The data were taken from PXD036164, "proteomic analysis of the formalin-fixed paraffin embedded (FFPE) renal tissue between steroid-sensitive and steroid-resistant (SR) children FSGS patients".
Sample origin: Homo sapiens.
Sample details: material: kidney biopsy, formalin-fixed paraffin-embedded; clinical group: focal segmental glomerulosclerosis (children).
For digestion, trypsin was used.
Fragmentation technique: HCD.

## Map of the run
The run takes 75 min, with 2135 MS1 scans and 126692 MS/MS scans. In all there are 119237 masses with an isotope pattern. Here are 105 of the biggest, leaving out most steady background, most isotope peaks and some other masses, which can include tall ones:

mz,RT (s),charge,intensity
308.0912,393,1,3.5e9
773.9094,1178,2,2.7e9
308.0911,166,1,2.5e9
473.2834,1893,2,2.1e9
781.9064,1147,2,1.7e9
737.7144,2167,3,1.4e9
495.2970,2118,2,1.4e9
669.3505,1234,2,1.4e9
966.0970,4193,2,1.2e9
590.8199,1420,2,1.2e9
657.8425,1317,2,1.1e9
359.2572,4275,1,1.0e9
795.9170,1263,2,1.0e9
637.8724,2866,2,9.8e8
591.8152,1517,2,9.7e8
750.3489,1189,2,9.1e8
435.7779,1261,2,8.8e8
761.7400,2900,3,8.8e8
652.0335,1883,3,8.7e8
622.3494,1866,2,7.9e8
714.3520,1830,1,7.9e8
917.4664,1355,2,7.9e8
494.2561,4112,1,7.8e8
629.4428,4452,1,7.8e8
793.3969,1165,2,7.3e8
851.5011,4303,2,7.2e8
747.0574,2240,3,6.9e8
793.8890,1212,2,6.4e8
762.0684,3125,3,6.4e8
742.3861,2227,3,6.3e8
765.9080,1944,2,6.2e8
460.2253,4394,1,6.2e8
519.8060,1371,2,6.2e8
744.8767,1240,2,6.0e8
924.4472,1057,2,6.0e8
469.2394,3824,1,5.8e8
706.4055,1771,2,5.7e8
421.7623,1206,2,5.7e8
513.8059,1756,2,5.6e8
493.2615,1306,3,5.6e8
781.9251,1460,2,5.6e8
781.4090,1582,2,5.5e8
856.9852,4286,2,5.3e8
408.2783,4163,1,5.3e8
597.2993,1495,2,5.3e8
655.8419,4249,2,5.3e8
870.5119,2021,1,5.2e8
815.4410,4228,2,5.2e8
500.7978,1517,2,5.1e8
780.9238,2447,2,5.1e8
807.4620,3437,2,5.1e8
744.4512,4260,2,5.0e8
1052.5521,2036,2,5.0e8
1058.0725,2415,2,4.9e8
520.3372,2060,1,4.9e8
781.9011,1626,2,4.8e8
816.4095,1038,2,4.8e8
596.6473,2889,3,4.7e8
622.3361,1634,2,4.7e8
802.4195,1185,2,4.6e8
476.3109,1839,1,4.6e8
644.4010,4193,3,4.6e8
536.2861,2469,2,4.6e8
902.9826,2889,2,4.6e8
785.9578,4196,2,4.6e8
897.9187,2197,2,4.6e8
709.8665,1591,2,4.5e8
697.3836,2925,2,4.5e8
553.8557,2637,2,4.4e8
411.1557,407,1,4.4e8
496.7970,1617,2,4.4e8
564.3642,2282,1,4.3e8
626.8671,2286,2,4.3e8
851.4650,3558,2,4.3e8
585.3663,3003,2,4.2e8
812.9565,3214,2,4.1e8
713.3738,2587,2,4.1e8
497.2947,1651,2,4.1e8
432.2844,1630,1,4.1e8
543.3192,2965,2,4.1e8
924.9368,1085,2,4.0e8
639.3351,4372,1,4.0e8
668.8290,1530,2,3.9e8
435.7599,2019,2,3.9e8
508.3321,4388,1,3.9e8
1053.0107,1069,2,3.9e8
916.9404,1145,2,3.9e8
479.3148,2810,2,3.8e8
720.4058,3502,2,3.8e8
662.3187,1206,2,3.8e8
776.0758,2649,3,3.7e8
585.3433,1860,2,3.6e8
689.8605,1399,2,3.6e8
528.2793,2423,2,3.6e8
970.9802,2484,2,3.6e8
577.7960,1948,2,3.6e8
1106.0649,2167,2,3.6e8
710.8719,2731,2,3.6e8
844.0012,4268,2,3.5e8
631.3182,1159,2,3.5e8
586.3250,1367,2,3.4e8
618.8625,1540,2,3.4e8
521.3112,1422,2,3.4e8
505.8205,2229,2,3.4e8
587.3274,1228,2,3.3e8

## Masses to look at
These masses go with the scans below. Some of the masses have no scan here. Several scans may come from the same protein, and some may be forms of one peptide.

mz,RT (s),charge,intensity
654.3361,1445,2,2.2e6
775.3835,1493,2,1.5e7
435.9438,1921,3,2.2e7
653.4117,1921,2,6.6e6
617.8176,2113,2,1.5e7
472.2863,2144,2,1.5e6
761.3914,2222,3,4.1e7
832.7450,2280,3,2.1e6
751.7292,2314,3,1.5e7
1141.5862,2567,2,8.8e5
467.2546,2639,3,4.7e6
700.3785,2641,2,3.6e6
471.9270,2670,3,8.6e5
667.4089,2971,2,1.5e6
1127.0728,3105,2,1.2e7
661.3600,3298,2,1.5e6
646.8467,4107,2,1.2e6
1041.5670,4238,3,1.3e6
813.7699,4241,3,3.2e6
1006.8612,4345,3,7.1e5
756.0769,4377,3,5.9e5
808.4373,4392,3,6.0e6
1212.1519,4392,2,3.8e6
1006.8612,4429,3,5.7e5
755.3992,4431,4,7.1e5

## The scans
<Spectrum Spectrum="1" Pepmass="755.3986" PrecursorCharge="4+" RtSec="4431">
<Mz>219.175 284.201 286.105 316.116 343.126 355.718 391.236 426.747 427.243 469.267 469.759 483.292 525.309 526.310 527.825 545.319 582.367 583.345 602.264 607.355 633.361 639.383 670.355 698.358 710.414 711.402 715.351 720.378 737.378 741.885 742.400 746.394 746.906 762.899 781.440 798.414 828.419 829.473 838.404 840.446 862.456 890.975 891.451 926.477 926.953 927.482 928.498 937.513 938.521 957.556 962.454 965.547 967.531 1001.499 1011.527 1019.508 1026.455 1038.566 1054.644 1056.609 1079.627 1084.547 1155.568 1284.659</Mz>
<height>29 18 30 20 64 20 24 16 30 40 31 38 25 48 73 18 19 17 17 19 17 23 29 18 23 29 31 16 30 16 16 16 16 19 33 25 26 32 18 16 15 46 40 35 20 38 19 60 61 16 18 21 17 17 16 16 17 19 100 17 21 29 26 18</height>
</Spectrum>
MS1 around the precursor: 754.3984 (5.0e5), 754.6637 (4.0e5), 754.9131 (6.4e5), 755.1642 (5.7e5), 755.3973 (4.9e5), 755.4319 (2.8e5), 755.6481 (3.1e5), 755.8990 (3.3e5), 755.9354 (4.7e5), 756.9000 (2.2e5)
Putative peptide: [Carbamidomethyl]-ILQAVQAAEDAAGQALQQADHTWATVVR 0.30; alternatively anything else 0.70
Protein: Laminin subunit alpha-5 (LAMA5, O15230), if the peptide is right
Explained peaks:
284.201  b2
483.292  b4
582.367  b5
710.414  b6
762.899  y13^2+
798.414  y14^2+
862.456  y15^2+
890.975  y16^2+
926.477  y17^2+
1019.508  y19^2+
1084.547  y9
1155.568  y10

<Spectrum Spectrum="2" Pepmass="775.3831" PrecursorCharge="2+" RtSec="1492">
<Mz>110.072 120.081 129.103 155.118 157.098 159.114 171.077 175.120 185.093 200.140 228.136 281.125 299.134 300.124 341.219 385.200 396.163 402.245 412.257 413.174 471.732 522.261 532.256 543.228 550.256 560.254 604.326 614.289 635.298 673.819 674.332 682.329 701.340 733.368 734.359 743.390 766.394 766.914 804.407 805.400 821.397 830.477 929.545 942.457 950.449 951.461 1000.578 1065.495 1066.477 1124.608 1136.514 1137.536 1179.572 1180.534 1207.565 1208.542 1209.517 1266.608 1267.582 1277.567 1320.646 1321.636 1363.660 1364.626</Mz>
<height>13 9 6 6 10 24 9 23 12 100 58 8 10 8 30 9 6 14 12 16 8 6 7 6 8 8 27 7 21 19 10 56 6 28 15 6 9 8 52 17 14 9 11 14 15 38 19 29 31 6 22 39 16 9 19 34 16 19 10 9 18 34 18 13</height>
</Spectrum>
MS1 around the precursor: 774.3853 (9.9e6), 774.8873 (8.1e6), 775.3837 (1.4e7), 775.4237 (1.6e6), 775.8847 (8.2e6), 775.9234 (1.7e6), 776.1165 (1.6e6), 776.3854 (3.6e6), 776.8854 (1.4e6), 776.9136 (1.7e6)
Putative peptide: SVPSNNFAEGC[Carbamidomethyl]VLR 0.99
Protein: Laminin subunit alpha-5 (LAMA5, O15230)
Explained peaks:
120.081  imm. F
159.114  a2
175.120  y1
604.326  y5
673.819  y12-17^2+
682.329  y12^2+
733.368  y6
804.407  y7
951.461  y8
1065.495  y9
1179.572  y10
1266.608  y11
1363.660  y12

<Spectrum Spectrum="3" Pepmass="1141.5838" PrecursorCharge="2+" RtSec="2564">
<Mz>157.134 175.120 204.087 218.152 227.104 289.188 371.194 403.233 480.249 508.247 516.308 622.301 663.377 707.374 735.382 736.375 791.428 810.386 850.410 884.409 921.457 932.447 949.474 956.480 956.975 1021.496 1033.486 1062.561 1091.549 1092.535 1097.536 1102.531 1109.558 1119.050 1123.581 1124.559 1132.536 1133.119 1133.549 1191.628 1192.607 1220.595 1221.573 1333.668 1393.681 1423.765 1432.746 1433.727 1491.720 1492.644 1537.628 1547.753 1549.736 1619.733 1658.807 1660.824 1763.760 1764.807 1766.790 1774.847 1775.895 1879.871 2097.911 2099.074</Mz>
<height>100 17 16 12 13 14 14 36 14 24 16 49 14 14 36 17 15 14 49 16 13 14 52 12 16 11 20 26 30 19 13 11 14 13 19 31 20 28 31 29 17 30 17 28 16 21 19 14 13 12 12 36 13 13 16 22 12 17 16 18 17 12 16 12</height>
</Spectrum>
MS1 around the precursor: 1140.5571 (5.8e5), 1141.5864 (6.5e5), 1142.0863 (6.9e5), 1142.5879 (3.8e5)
Putative peptide: LGEH[Carbamidomethyl]NIEVLEGNEQFINAAK 0.40; alternatively [Carbamidomethyl]-LGEHNIEVLEGNEQFINAAK 0.25; alternatively anything else 0.35
The fragments leave the site open.
Protein: Serine protease 1 (PRSS1, P07477) (or a close relative), if the peptide is right
Explained peaks (best match):
218.152  y2
289.188  y3
403.233  y4
516.308  y5
663.377  y6
791.428  y7
810.386  b14^2+
850.410  b7
932.447  b8-17
949.474  b8
1062.561  b9
1091.549  y10
1220.595  y11
1333.668  y12
1432.746  y13
1491.720  b13

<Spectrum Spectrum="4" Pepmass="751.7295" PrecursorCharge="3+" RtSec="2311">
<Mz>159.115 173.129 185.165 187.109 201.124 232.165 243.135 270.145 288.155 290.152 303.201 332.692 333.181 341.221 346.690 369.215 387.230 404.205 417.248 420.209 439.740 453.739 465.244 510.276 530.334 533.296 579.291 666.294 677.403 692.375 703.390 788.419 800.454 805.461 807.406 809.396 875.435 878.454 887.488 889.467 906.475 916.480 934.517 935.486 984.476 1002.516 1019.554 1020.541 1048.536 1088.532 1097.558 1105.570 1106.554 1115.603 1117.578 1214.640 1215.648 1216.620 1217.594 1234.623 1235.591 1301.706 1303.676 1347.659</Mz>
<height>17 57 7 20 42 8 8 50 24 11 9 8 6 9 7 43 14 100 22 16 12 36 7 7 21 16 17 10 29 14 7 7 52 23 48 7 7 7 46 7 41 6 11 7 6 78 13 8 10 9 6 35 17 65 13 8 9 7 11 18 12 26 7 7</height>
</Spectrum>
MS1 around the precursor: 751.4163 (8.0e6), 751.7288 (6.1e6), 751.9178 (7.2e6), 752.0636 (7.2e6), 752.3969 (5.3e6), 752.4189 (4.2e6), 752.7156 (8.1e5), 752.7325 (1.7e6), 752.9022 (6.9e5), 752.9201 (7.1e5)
Putative peptide: unknown

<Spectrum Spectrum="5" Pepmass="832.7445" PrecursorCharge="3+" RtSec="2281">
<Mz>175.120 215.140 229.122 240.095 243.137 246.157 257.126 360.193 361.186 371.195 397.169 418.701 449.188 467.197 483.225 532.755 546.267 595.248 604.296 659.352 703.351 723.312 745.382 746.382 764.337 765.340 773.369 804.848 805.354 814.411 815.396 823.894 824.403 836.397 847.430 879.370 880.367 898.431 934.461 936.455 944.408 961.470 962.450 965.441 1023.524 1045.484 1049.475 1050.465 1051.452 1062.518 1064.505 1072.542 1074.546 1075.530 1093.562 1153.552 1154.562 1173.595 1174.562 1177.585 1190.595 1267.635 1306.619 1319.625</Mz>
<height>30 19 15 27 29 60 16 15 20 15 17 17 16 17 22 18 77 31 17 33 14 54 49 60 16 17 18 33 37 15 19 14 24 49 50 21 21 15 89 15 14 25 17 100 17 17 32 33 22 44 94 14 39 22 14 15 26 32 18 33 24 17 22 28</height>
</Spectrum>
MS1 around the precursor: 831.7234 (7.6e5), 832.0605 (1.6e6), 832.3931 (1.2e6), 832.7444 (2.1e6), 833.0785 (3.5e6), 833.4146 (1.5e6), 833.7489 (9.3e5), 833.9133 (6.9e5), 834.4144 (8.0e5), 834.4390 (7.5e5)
Putative peptide: [Formyl]-HETAQQLEVLEQQSTSLGQDAR 0.50; alternatively HET[Formyl]AQQLEVLEQQSTSLGQDAR 0.10; alternatively anything else 0.40
The fragments leave the site open.
Protein: Laminin subunit alpha-5 (LAMA5, O15230), if the peptide is right
Explained peaks (best match):
175.120  y1
215.140  internal-LE-28
243.137  internal-LE
246.157  y2
257.126  internal-QQ
361.186  y3
371.195  internal-QLE
418.701  b7^2+
467.197  b4
483.225  b8^2+
532.755  b9^2+
546.267  y5
595.248  b5
659.352  y6
723.312  b6
746.382  y7
773.369  b13-17^2+
836.397  b7
847.430  y8
934.461  y9
965.441  b8
1045.484  y10-17
1062.518  y10
1064.505  b9
1177.585  b10
1190.595  y11
1306.619  b11
1319.625  y12

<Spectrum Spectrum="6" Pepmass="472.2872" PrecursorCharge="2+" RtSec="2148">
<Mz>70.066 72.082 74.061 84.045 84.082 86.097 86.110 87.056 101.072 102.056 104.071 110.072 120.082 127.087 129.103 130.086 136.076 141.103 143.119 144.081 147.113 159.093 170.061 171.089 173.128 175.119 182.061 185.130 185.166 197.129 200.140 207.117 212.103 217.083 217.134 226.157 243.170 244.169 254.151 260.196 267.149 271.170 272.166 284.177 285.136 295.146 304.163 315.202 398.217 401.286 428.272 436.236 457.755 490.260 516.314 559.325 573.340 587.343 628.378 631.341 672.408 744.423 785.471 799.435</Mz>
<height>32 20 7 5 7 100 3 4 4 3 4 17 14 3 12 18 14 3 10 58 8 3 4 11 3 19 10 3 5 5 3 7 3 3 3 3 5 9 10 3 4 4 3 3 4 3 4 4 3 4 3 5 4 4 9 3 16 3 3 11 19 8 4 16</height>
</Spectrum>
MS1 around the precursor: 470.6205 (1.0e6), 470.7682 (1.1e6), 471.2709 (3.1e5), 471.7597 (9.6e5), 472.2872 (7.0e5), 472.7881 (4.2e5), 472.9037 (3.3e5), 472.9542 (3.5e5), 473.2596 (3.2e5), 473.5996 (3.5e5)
Putative peptide: GTLVGDILR 0.65; alternatively KALDS[Formyl]ILR 0.20; alternatively anything else 0.15
More than one sequence is compatible with the scan.
Explained peaks (best match):
72.082  imm. V
74.061  imm. T
86.097  imm. L/I
175.119  y1
244.169  a3
254.151  b3-18
401.286  y3
516.314  y4
573.340  y5
672.408  y6

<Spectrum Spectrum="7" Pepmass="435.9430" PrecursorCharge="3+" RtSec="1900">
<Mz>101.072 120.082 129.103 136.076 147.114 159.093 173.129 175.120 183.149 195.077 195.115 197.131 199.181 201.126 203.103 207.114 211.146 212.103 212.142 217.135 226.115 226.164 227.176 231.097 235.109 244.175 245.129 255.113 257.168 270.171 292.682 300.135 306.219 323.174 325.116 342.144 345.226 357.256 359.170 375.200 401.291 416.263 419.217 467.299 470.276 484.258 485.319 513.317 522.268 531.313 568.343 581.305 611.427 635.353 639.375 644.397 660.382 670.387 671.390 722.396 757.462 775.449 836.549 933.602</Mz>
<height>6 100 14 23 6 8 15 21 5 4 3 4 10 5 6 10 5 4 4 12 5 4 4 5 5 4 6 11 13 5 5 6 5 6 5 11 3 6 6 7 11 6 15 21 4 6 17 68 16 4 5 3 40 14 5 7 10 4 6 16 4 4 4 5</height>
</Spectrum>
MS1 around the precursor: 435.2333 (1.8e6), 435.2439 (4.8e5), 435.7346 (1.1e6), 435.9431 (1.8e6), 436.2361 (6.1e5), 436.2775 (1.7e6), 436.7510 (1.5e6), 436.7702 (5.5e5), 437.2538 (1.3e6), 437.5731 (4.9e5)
Putative peptide: FPKPPQPIILR 0.99
Protein: Laminin subunit alpha-5 (LAMA5, O15230)
Explained peaks:
101.072  imm. Q
120.082  imm. F
175.120  y1
217.135  a2
245.129  b2
306.219  y5^2+
323.174  internal-PPQ
345.226  a3
401.291  y3
467.299  y8^2+
470.276  b4
611.427  y5
836.549  y7
933.602  y8

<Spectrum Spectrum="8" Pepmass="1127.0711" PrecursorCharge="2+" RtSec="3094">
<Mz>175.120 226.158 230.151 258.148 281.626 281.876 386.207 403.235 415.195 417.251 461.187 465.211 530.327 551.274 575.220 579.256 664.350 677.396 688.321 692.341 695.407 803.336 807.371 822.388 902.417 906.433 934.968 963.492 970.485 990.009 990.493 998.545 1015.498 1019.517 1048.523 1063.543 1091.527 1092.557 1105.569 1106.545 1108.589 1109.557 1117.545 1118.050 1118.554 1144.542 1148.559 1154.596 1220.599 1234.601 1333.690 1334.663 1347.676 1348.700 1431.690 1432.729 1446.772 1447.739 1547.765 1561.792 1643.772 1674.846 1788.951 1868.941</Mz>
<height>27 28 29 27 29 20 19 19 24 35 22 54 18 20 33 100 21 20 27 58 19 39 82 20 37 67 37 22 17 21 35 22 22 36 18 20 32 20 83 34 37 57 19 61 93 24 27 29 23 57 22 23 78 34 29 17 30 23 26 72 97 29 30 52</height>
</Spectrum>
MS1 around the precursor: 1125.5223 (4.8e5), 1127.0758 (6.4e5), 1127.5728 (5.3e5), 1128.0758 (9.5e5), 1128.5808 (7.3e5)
Putative peptide: [Formyl]-LGEHNIEVLEGNEQFINAAK 0.40; alternatively anything else 0.60
Protein: Serine protease 1 (PRSS1, P07477) (or a close relative), if the peptide is right
Explained peaks:
386.207  y4-17
403.235  y4
465.211  b4
579.256  b5
692.341  b6
963.492  y17^2+
1019.517  y18-17^2+
1118.050  prec-18^2+
1118.554  prec-17^2+
1220.599  y11
1333.690  y12
1432.729  y13
1561.792  y14
1674.846  y15

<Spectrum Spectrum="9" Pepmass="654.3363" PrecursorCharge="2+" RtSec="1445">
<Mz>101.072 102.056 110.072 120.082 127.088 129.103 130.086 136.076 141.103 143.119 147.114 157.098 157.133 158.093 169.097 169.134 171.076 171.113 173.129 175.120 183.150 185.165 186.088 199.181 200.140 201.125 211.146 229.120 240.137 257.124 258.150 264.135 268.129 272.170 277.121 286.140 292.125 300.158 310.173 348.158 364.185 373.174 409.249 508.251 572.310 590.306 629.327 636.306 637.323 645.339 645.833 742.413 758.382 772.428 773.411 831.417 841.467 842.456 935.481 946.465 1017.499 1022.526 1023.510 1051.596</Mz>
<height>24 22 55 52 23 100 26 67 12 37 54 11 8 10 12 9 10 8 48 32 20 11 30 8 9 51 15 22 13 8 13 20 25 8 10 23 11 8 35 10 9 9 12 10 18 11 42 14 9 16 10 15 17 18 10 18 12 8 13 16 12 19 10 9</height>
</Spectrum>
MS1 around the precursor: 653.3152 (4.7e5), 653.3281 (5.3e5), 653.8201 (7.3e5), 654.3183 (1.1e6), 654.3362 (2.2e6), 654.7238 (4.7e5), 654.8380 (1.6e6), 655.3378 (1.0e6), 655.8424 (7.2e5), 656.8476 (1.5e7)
Putative peptide: K[Formyl]ESYSIYVYK 0.60; alternatively [Formyl]-KESYSIYVYK 0.30
The fragments leave the site open.
Protein: Histone H2B type 1-J (H2BC11, P06899) (or a close relative)
Explained peaks (best match):
102.056  imm. E
129.103  a1
130.086  y1-17
136.076  imm. Y
147.114  y1
258.150  a2
268.129  b2-18
286.140  b2
310.173  y2
364.185  internal-YSI
373.174  b3
409.249  y3
572.310  y4
772.428  y6
935.481  y7
1022.526  y8

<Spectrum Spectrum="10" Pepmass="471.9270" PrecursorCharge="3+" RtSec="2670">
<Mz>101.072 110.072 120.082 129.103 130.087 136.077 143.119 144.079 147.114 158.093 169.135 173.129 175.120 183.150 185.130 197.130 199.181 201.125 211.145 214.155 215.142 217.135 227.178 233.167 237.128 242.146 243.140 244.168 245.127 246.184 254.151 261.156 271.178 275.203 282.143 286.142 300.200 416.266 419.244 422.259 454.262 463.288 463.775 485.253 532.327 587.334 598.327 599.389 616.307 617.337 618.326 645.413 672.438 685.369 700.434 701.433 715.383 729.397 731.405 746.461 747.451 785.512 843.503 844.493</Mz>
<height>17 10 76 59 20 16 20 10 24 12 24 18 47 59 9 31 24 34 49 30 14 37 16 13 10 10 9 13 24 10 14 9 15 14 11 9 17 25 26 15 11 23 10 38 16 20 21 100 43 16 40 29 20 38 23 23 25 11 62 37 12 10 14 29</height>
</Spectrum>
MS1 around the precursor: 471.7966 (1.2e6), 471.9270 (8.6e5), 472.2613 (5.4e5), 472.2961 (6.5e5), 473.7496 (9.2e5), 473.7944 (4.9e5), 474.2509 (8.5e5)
Putative peptide: K[Methyl]PGGFDISLFYR 0.20; alternatively KPGGFD[Methyl]ISLFYR 0.15; alternatively anything else 0.65
The fragments leave the site open.
Protein: X-ray repair cross-complementing protein 6 (XRCC6, P12956), if the peptide is right
Explained peaks (best match):
120.082  imm. F
136.077  imm. Y
158.093  y1-17
175.120  y1
485.253  y3
616.307  b6
685.369  y5
729.397  b7

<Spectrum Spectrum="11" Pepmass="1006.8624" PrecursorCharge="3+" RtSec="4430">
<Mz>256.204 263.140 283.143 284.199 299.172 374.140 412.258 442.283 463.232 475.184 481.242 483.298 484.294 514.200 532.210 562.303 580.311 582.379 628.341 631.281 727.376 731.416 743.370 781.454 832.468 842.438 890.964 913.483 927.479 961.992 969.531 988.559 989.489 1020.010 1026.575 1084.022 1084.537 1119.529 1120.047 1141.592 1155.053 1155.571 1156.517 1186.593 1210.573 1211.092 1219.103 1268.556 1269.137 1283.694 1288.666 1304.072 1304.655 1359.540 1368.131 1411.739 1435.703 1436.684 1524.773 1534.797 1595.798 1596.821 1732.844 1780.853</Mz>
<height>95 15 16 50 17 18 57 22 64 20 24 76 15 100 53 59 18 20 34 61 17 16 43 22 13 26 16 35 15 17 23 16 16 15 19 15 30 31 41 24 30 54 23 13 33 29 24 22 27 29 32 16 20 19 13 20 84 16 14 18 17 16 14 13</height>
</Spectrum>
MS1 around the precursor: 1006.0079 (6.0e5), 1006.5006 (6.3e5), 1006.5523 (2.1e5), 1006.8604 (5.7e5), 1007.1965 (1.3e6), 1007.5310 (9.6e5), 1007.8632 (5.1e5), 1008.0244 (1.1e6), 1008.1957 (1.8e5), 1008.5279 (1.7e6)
Putative peptide: [Carbamidomethyl]-ILQAVQAAEDAAGQALQQADHTWATVVR 0.70; alternatively anything else 0.30
Protein: Laminin subunit alpha-5 (LAMA5, O15230), if the peptide is right
Explained peaks:
256.204  a2
284.199  b2
299.172  internal-QAV
412.258  b3
483.298  b4
731.416  y6
781.454  b7
832.468  y7
890.964  y16^2+
961.992  y18^2+
969.531  y8
1084.022  y20^2+
1084.537  y9
1119.529  y21^2+
1155.053  y22^2+
1155.571  y10
1210.573  y23-17^2+
1219.103  y23^2+
1524.773  y13
1595.798  y14

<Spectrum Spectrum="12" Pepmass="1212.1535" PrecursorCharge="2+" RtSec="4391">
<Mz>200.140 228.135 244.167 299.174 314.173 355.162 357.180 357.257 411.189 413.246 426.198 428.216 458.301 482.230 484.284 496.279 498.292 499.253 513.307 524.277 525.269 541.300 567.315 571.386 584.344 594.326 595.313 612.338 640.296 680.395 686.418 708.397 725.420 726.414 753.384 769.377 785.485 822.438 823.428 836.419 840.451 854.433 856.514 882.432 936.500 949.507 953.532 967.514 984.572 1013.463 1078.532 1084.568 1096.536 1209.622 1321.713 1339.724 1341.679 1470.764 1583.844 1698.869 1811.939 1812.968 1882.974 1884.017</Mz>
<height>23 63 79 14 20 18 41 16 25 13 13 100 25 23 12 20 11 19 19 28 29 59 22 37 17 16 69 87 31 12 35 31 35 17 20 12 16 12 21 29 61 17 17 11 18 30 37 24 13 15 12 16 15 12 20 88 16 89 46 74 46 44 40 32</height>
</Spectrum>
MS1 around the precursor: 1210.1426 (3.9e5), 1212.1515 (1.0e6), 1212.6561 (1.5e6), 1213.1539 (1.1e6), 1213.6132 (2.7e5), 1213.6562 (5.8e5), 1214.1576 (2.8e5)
Putative peptide: NLEALALDLMEPEQAVDLTLPK 0.99
Protein: X-ray repair cross-complementing protein 6 (XRCC6, P12956)
Explained peaks:
200.140  a2
228.135  b2
244.167  y2
299.174  internal-QAV
314.173  internal-LEA
355.162  internal-PEQ
357.180  b3
357.257  y3
411.189  b4-17
426.198  internal-PEQA
428.216  b4
458.301  y4
513.307  a5
524.277  b5-17
525.269  internal-PEQAV
541.300  b5
571.386  y5
584.344  a6
594.326  b6-18
595.313  b6-17
612.338  b6
640.296  internal-PEQAVD
686.418  y6
708.397  b7-17
725.420  b7
785.485  y7
822.438  b8-18
823.428  b8-17
840.451  b8
856.514  y8
936.500  b9-17
953.532  b9
984.572  y9
1084.568  b10
1321.713  y12-18
1339.724  y12
1470.764  y13
1583.844  y14
1698.869  y15
1811.939  y16
1882.974  y17

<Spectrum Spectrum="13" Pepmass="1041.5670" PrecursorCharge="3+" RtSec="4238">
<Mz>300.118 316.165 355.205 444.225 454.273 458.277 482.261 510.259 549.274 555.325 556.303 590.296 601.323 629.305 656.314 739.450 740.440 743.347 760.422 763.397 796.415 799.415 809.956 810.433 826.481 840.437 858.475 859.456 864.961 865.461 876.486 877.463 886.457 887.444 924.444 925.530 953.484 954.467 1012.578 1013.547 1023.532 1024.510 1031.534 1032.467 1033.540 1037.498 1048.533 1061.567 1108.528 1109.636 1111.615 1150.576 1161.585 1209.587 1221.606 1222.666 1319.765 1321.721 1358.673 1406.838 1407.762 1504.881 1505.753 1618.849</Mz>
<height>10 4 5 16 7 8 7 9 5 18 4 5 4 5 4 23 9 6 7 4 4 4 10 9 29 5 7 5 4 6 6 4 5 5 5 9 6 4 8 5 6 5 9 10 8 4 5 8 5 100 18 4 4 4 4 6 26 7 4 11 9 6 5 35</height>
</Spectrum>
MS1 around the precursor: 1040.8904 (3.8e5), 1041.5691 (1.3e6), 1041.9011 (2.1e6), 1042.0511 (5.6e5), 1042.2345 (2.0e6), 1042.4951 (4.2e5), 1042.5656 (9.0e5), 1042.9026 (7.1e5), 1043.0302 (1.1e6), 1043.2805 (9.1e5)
Putative peptide: GLTTVFSGIGQPAFQPDSPLPSVSPALSPVR 0.90
Protein: Espin (ESPN, B1AK53)
Explained peaks:
300.118  internal-PDS
316.165  internal-PAF
444.225  internal-QPAF
454.273  b5-18
458.277  y4
510.259  internal-PDSPL
555.325  y11^2+
601.323  b6-18
739.450  y7
763.397  b8
809.956  y16^2+
826.481  y8
858.475  b9-18
864.961  y17-18^2+
865.461  y17-17^2+
876.486  b9
925.530  y9
1012.578  y10
1031.534  y20^2+
1061.567  b11
1109.636  y11
1319.765  y13
1618.849  y16

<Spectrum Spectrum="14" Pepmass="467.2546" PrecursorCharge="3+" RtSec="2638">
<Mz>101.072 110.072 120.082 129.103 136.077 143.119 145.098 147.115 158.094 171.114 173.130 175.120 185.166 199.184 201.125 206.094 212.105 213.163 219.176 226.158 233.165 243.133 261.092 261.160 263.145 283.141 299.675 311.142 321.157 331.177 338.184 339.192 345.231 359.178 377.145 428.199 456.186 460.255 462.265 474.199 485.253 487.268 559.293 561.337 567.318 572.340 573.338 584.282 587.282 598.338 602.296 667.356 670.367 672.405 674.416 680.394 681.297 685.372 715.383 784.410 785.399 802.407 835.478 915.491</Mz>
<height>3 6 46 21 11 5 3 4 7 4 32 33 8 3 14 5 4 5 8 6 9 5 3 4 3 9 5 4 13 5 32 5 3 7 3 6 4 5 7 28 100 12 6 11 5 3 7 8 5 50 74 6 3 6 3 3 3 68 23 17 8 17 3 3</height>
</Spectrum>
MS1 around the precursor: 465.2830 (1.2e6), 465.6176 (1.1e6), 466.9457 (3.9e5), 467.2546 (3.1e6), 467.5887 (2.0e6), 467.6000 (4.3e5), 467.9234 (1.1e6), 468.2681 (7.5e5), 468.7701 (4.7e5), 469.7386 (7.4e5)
Putative peptide: KPGGFDISLFYR 0.99
Protein: X-ray repair cross-complementing protein 6 (XRCC6, P12956)
Explained peaks:
120.082  imm. F
136.077  imm. Y
158.094  y1-17
173.130  internal-IS-28
175.120  y1
201.125  internal-IS
212.105  internal-PGG
226.158  b2
233.165  internal-LF-28
243.133  y3^2+
261.160  internal-LF
299.675  y4^2+
311.142  internal-FY
321.157  y2-17
338.184  y2
377.145  internal-GGFD
474.199  internal-PGGFD
485.253  y3
487.268  b5
559.293  y9^2+
584.282  b6-18
587.282  internal-PGGFDI
598.338  y4
602.296  b6
667.356  y5-18
685.372  y5
715.383  b7
784.410  b8-18
802.407  b8
915.491  b9

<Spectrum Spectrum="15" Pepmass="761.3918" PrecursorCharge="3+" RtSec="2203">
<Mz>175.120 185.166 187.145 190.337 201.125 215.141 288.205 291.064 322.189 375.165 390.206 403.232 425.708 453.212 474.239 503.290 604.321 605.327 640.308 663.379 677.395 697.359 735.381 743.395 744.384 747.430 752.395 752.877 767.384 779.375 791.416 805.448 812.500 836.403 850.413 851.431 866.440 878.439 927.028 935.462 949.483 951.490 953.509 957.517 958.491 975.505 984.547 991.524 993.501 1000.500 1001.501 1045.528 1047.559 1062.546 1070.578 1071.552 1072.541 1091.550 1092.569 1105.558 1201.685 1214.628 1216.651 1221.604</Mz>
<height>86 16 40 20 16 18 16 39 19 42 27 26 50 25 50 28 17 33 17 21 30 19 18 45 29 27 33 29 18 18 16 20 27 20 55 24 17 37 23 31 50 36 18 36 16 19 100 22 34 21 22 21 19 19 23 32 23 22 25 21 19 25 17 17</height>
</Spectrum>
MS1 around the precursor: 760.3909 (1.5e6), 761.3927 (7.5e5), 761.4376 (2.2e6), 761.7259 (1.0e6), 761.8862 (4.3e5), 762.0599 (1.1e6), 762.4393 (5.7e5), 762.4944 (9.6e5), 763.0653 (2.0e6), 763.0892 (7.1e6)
Putative peptide: LGEH[Carbamidomethyl]NIEVLEGNEQFINAAK 0.25; alternatively [Carbamidomethyl]-LGEHNIEVLEGNEQFINAAK 0.10; alternatively anything else 0.65
The fragments leave the site open.
Protein: Serine protease 1 (PRSS1, P07477) (or a close relative), if the peptide is right
Explained peaks (best match):
201.125  y2-17
403.232  y4
425.708  b7^2+
663.379  y6
850.413  b7
949.483  b8
1045.528  b9-17
1062.546  b9
1091.550  y10

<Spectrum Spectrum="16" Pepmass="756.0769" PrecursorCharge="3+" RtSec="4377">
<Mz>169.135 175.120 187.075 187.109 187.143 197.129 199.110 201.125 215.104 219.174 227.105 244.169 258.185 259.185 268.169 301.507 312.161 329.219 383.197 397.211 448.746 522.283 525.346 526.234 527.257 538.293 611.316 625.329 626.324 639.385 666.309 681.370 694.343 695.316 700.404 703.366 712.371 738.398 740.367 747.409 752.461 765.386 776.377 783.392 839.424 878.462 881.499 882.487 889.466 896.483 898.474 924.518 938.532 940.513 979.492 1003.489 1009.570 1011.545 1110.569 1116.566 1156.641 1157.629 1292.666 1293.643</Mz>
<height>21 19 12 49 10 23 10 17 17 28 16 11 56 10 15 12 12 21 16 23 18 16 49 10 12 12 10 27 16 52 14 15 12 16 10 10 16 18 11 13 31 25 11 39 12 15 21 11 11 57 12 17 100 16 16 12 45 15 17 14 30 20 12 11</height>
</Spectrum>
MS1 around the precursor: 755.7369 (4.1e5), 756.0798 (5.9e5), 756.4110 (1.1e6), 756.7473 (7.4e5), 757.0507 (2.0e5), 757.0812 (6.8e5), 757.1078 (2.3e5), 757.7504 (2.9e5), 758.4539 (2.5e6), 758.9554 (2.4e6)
Putative peptide: no confident match

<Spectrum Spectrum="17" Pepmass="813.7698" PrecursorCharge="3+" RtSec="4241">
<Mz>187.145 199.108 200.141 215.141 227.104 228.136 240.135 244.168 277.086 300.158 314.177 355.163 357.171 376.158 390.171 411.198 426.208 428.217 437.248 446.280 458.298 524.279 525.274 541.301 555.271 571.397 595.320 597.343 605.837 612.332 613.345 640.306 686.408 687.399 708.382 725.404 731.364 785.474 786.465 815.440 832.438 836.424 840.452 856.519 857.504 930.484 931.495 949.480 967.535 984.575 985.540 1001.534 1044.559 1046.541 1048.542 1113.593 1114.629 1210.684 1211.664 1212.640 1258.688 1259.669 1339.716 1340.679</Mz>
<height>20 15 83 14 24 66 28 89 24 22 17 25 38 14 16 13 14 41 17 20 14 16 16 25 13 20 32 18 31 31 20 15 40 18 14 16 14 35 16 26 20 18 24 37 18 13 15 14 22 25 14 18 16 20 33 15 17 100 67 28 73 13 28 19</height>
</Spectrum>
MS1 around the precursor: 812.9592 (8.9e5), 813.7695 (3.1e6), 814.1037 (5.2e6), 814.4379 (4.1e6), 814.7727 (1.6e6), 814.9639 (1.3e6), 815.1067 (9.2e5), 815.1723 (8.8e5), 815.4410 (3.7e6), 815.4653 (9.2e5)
Compared with scan 12, this peptide measures about 16.00 Da heavier. Recurring here: that scan's b8, y2, y4, y6, y7, y8, y9 and y12.
Putative peptide: NLEALALDLM[Oxidation]EPEQAVDLTLPK 0.99
Protein: X-ray repair cross-complementing protein 6 (XRCC6, P12956)
Explained peaks:
187.145  internal-LT-28
199.108  internal-EP-28
200.141  a2
215.141  internal-LT
227.104  internal-EP
228.136  b2
244.168  y2
277.086  internal-M[Oxidation]E
300.158  internal-ALD
355.163  internal-PEQ
357.171  b3
376.158  internal-DLM[Oxidation]
390.171  internal-LM[Oxidation]E
428.217  b4
458.298  y4
524.279  b5-17
541.301  b5
595.320  b6-17
605.837  y11^2+
612.332  b6
686.408  y6
708.382  b7-17
785.474  y7
840.452  b8
856.519  y8
967.535  y9-17
984.575  y9
1113.593  y10
1210.684  y11
1339.716  y12

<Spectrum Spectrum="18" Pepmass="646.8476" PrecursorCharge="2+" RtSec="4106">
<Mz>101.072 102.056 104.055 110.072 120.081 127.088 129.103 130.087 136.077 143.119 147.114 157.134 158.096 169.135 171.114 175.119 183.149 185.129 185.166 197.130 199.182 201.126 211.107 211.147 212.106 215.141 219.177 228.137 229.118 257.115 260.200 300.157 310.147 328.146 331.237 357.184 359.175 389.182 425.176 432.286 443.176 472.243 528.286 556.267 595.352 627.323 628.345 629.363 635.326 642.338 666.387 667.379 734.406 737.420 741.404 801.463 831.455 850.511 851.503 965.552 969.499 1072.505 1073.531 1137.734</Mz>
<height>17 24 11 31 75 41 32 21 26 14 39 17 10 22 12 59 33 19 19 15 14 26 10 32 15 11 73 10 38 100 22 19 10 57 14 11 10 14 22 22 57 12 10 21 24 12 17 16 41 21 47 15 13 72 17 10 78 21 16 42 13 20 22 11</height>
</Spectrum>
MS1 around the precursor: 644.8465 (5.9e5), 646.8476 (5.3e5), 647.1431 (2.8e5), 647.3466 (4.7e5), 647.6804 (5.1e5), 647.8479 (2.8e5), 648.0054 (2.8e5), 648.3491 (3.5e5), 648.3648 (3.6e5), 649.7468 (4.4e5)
Putative peptide: [Formyl]-DLADLAAYTALK 0.85; alternatively anything else 0.15
Protein: Laminin subunit alpha-5 (LAMA5, O15230)
Explained peaks:
129.103  y1-18
130.087  y1-17
136.077  imm. Y
147.114  y1
229.118  a2
257.115  b2
260.200  y2
300.157  a3
310.147  b3-18
331.237  y3
425.176  b4-18
432.286  y4
443.176  b4
556.267  b5
595.352  y5
666.387  y6
737.420  y7
850.511  y8
965.552  y9

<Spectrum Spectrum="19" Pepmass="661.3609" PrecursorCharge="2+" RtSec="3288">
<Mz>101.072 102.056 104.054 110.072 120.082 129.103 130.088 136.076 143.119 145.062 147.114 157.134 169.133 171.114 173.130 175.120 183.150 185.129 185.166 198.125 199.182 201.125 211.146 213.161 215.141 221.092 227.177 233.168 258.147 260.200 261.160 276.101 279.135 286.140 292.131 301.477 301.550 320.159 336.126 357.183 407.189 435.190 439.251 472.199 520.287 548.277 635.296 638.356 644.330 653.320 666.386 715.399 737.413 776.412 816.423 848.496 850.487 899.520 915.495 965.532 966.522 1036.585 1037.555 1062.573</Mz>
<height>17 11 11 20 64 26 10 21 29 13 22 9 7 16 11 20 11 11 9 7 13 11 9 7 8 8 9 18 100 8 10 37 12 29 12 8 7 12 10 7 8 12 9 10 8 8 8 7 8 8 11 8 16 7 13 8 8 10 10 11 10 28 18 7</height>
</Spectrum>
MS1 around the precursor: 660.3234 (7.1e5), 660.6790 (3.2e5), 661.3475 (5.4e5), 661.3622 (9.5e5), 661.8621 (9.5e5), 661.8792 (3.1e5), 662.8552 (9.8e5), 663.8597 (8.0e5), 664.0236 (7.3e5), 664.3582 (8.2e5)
Relative to scan 18, this peptide measures about 29.03 Da heavier. Recurring here: scan 18's y1, y2, y6, y7 and y9. Moved by the same mass: scan 18's b2 to 286.140, b4 to 472.199.
Putative peptide: [Carbamidomethyl]-DLADLAAYTALK 0.60; alternatively D[Carbamidomethyl]LADLAAYTALK 0.10; alternatively anything else 0.30
The fragments leave the site open.
Protein: Laminin subunit alpha-5 (LAMA5, O15230), if the peptide is right
Explained peaks (best match):
129.103  y1-18
130.088  y1-17
136.076  imm. Y
145.062  a1
147.114  y1
258.147  a2
260.200  y2
286.140  b2
357.183  b3
472.199  b4
666.386  y6
737.413  y7
850.487  y8
965.532  y9
1036.585  y10

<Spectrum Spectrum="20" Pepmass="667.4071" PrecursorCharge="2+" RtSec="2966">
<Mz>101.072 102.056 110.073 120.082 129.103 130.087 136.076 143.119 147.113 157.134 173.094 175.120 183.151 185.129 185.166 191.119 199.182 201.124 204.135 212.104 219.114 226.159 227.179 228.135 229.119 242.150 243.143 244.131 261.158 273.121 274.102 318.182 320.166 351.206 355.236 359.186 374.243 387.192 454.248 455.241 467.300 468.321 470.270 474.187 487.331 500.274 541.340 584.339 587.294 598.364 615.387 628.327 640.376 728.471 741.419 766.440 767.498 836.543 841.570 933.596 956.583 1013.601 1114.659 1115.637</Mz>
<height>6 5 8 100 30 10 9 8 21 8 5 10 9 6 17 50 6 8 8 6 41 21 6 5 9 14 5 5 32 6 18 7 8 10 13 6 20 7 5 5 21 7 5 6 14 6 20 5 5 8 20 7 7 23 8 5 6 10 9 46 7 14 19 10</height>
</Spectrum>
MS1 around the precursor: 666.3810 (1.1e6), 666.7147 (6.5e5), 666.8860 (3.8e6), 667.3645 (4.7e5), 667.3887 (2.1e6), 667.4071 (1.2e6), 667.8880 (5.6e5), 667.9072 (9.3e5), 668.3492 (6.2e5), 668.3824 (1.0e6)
Putative peptide: FPK[Formyl]PPQPIILR 0.15; alternatively [Formyl]-FPKPPQPIILR 0.15; alternatively anything else 0.70
The fragments leave the site open.
Protein: Laminin subunit alpha-5 (LAMA5, O15230), if the peptide is right
Explained peaks (best match):
101.072  imm. Q
120.082  imm. F
175.120  y1
467.300  y8^2+
836.543  y7
933.596  y8

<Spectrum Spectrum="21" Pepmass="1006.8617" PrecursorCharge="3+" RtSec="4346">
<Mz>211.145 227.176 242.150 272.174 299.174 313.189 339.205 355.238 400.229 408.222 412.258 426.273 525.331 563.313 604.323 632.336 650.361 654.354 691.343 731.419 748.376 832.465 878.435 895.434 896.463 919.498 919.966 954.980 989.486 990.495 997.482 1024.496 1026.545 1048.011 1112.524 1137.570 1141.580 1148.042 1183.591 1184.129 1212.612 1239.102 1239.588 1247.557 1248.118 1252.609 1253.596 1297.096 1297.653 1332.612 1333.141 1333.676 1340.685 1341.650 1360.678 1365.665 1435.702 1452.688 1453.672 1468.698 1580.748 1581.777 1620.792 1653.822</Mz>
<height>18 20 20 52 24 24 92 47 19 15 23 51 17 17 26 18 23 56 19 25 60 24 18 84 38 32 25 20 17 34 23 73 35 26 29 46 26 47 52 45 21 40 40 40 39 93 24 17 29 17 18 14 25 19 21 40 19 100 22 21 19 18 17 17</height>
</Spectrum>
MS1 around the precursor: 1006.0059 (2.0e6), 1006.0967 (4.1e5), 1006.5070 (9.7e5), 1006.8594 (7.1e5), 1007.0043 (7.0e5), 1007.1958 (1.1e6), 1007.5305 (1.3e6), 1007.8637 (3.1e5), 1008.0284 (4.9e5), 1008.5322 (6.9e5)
Putative peptide: ILQAVQAAEDAAGQALQQADH[Carbamidomethyl]TWATVVR 0.90
Protein: Laminin subunit alpha-5 (LAMA5, O15230)
Explained peaks:
227.176  b2
299.174  internal-QAV
313.189  internal-LQA
355.238  b3
408.222  y7-17^2+
412.258  internal-LQAV
426.273  b4
525.331  b5
731.419  y6
832.465  y7
954.980  y17^2+
990.495  y18^2+
1026.545  y8
1048.011  y19^2+
1112.524  y20^2+
1141.580  y9
1148.042  y21^2+
1183.591  y22^2+
1212.612  y10
1239.102  y23-17^2+
1340.685  y11

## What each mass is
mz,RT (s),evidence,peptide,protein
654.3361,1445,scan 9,K[Formyl]ESYSIYVYK (site uncertain),H2BC11 (or a close relative)
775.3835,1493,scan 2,SVPSNNFAEGC[Carbamidomethyl]VLR,LAMA5
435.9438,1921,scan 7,FPKPPQPIILR,LAMA5
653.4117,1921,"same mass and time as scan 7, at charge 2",FPKPPQPIILR,LAMA5
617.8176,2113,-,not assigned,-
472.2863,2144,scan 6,GTLVGDILR (uncertain),-
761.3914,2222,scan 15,LGEH[Carbamidomethyl]NIEVLEGNEQFINAAK (only a guess),"PRSS1 (or a close relative), if the peptide is right"
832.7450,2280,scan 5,[Formyl]-HETAQQLEVLEQQSTSLGQDAR (uncertain),"LAMA5, if the peptide is right"
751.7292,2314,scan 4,not assigned,-
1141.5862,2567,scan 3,LGEH[Carbamidomethyl]NIEVLEGNEQFINAAK (only a guess),"PRSS1 (or a close relative), if the peptide is right"
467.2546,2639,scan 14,KPGGFDISLFYR,XRCC6
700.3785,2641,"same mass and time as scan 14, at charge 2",KPGGFDISLFYR,XRCC6
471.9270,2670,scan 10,K[Methyl]PGGFDISLFYR (only a guess),"XRCC6, if the peptide is right"
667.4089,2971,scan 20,FPK[Formyl]PPQPIILR (only a guess),"LAMA5, if the peptide is right"
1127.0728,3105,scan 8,[Formyl]-LGEHNIEVLEGNEQFINAAK (only a guess),"PRSS1 (or a close relative), if the peptide is right"
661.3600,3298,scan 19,[Carbamidomethyl]-DLADLAAYTALK (uncertain),"LAMA5, if the peptide is right"
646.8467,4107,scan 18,[Formyl]-DLADLAAYTALK,LAMA5
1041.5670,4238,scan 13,GLTTVFSGIGQPAFQPDSPLPSVSPALSPVR,ESPN
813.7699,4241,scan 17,NLEALALDLM[Oxidation]EPEQAVDLTLPK,XRCC6
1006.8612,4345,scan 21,ILQAVQAAEDAAGQALQQADH[Carbamidomethyl]TWATVVR,LAMA5
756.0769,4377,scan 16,not assigned,-
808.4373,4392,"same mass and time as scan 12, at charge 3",NLEALALDLMEPEQAVDLTLPK,XRCC6
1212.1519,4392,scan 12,NLEALALDLMEPEQAVDLTLPK,XRCC6
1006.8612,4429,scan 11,[Carbamidomethyl]-ILQAVQAAEDAAGQALQQADHTWATVVR (uncertain),"LAMA5, if the peptide is right"
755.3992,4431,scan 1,[Carbamidomethyl]-ILQAVQAAEDAAGQALQQADHTWATVVR (only a guess),"LAMA5, if the peptide is right"

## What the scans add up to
- Scans 2, 7, 18 and 21: 4 peptides of Laminin subunit alpha-5 (LAMA5, O15230). These scans cover residues 1225-1235, 1918-1931, 2528-2555 and 2752-2763 of its 3695 residues. Scans 1, 5, 11, 19 and 20 may belong here too.
- Scans 12, 14 and 17: 2 peptides of X-ray repair cross-complementing protein 6 (XRCC6, P12956). These scans cover residues 207-218 and 489-510 of its 609 residues. Scan 10 may belong here too.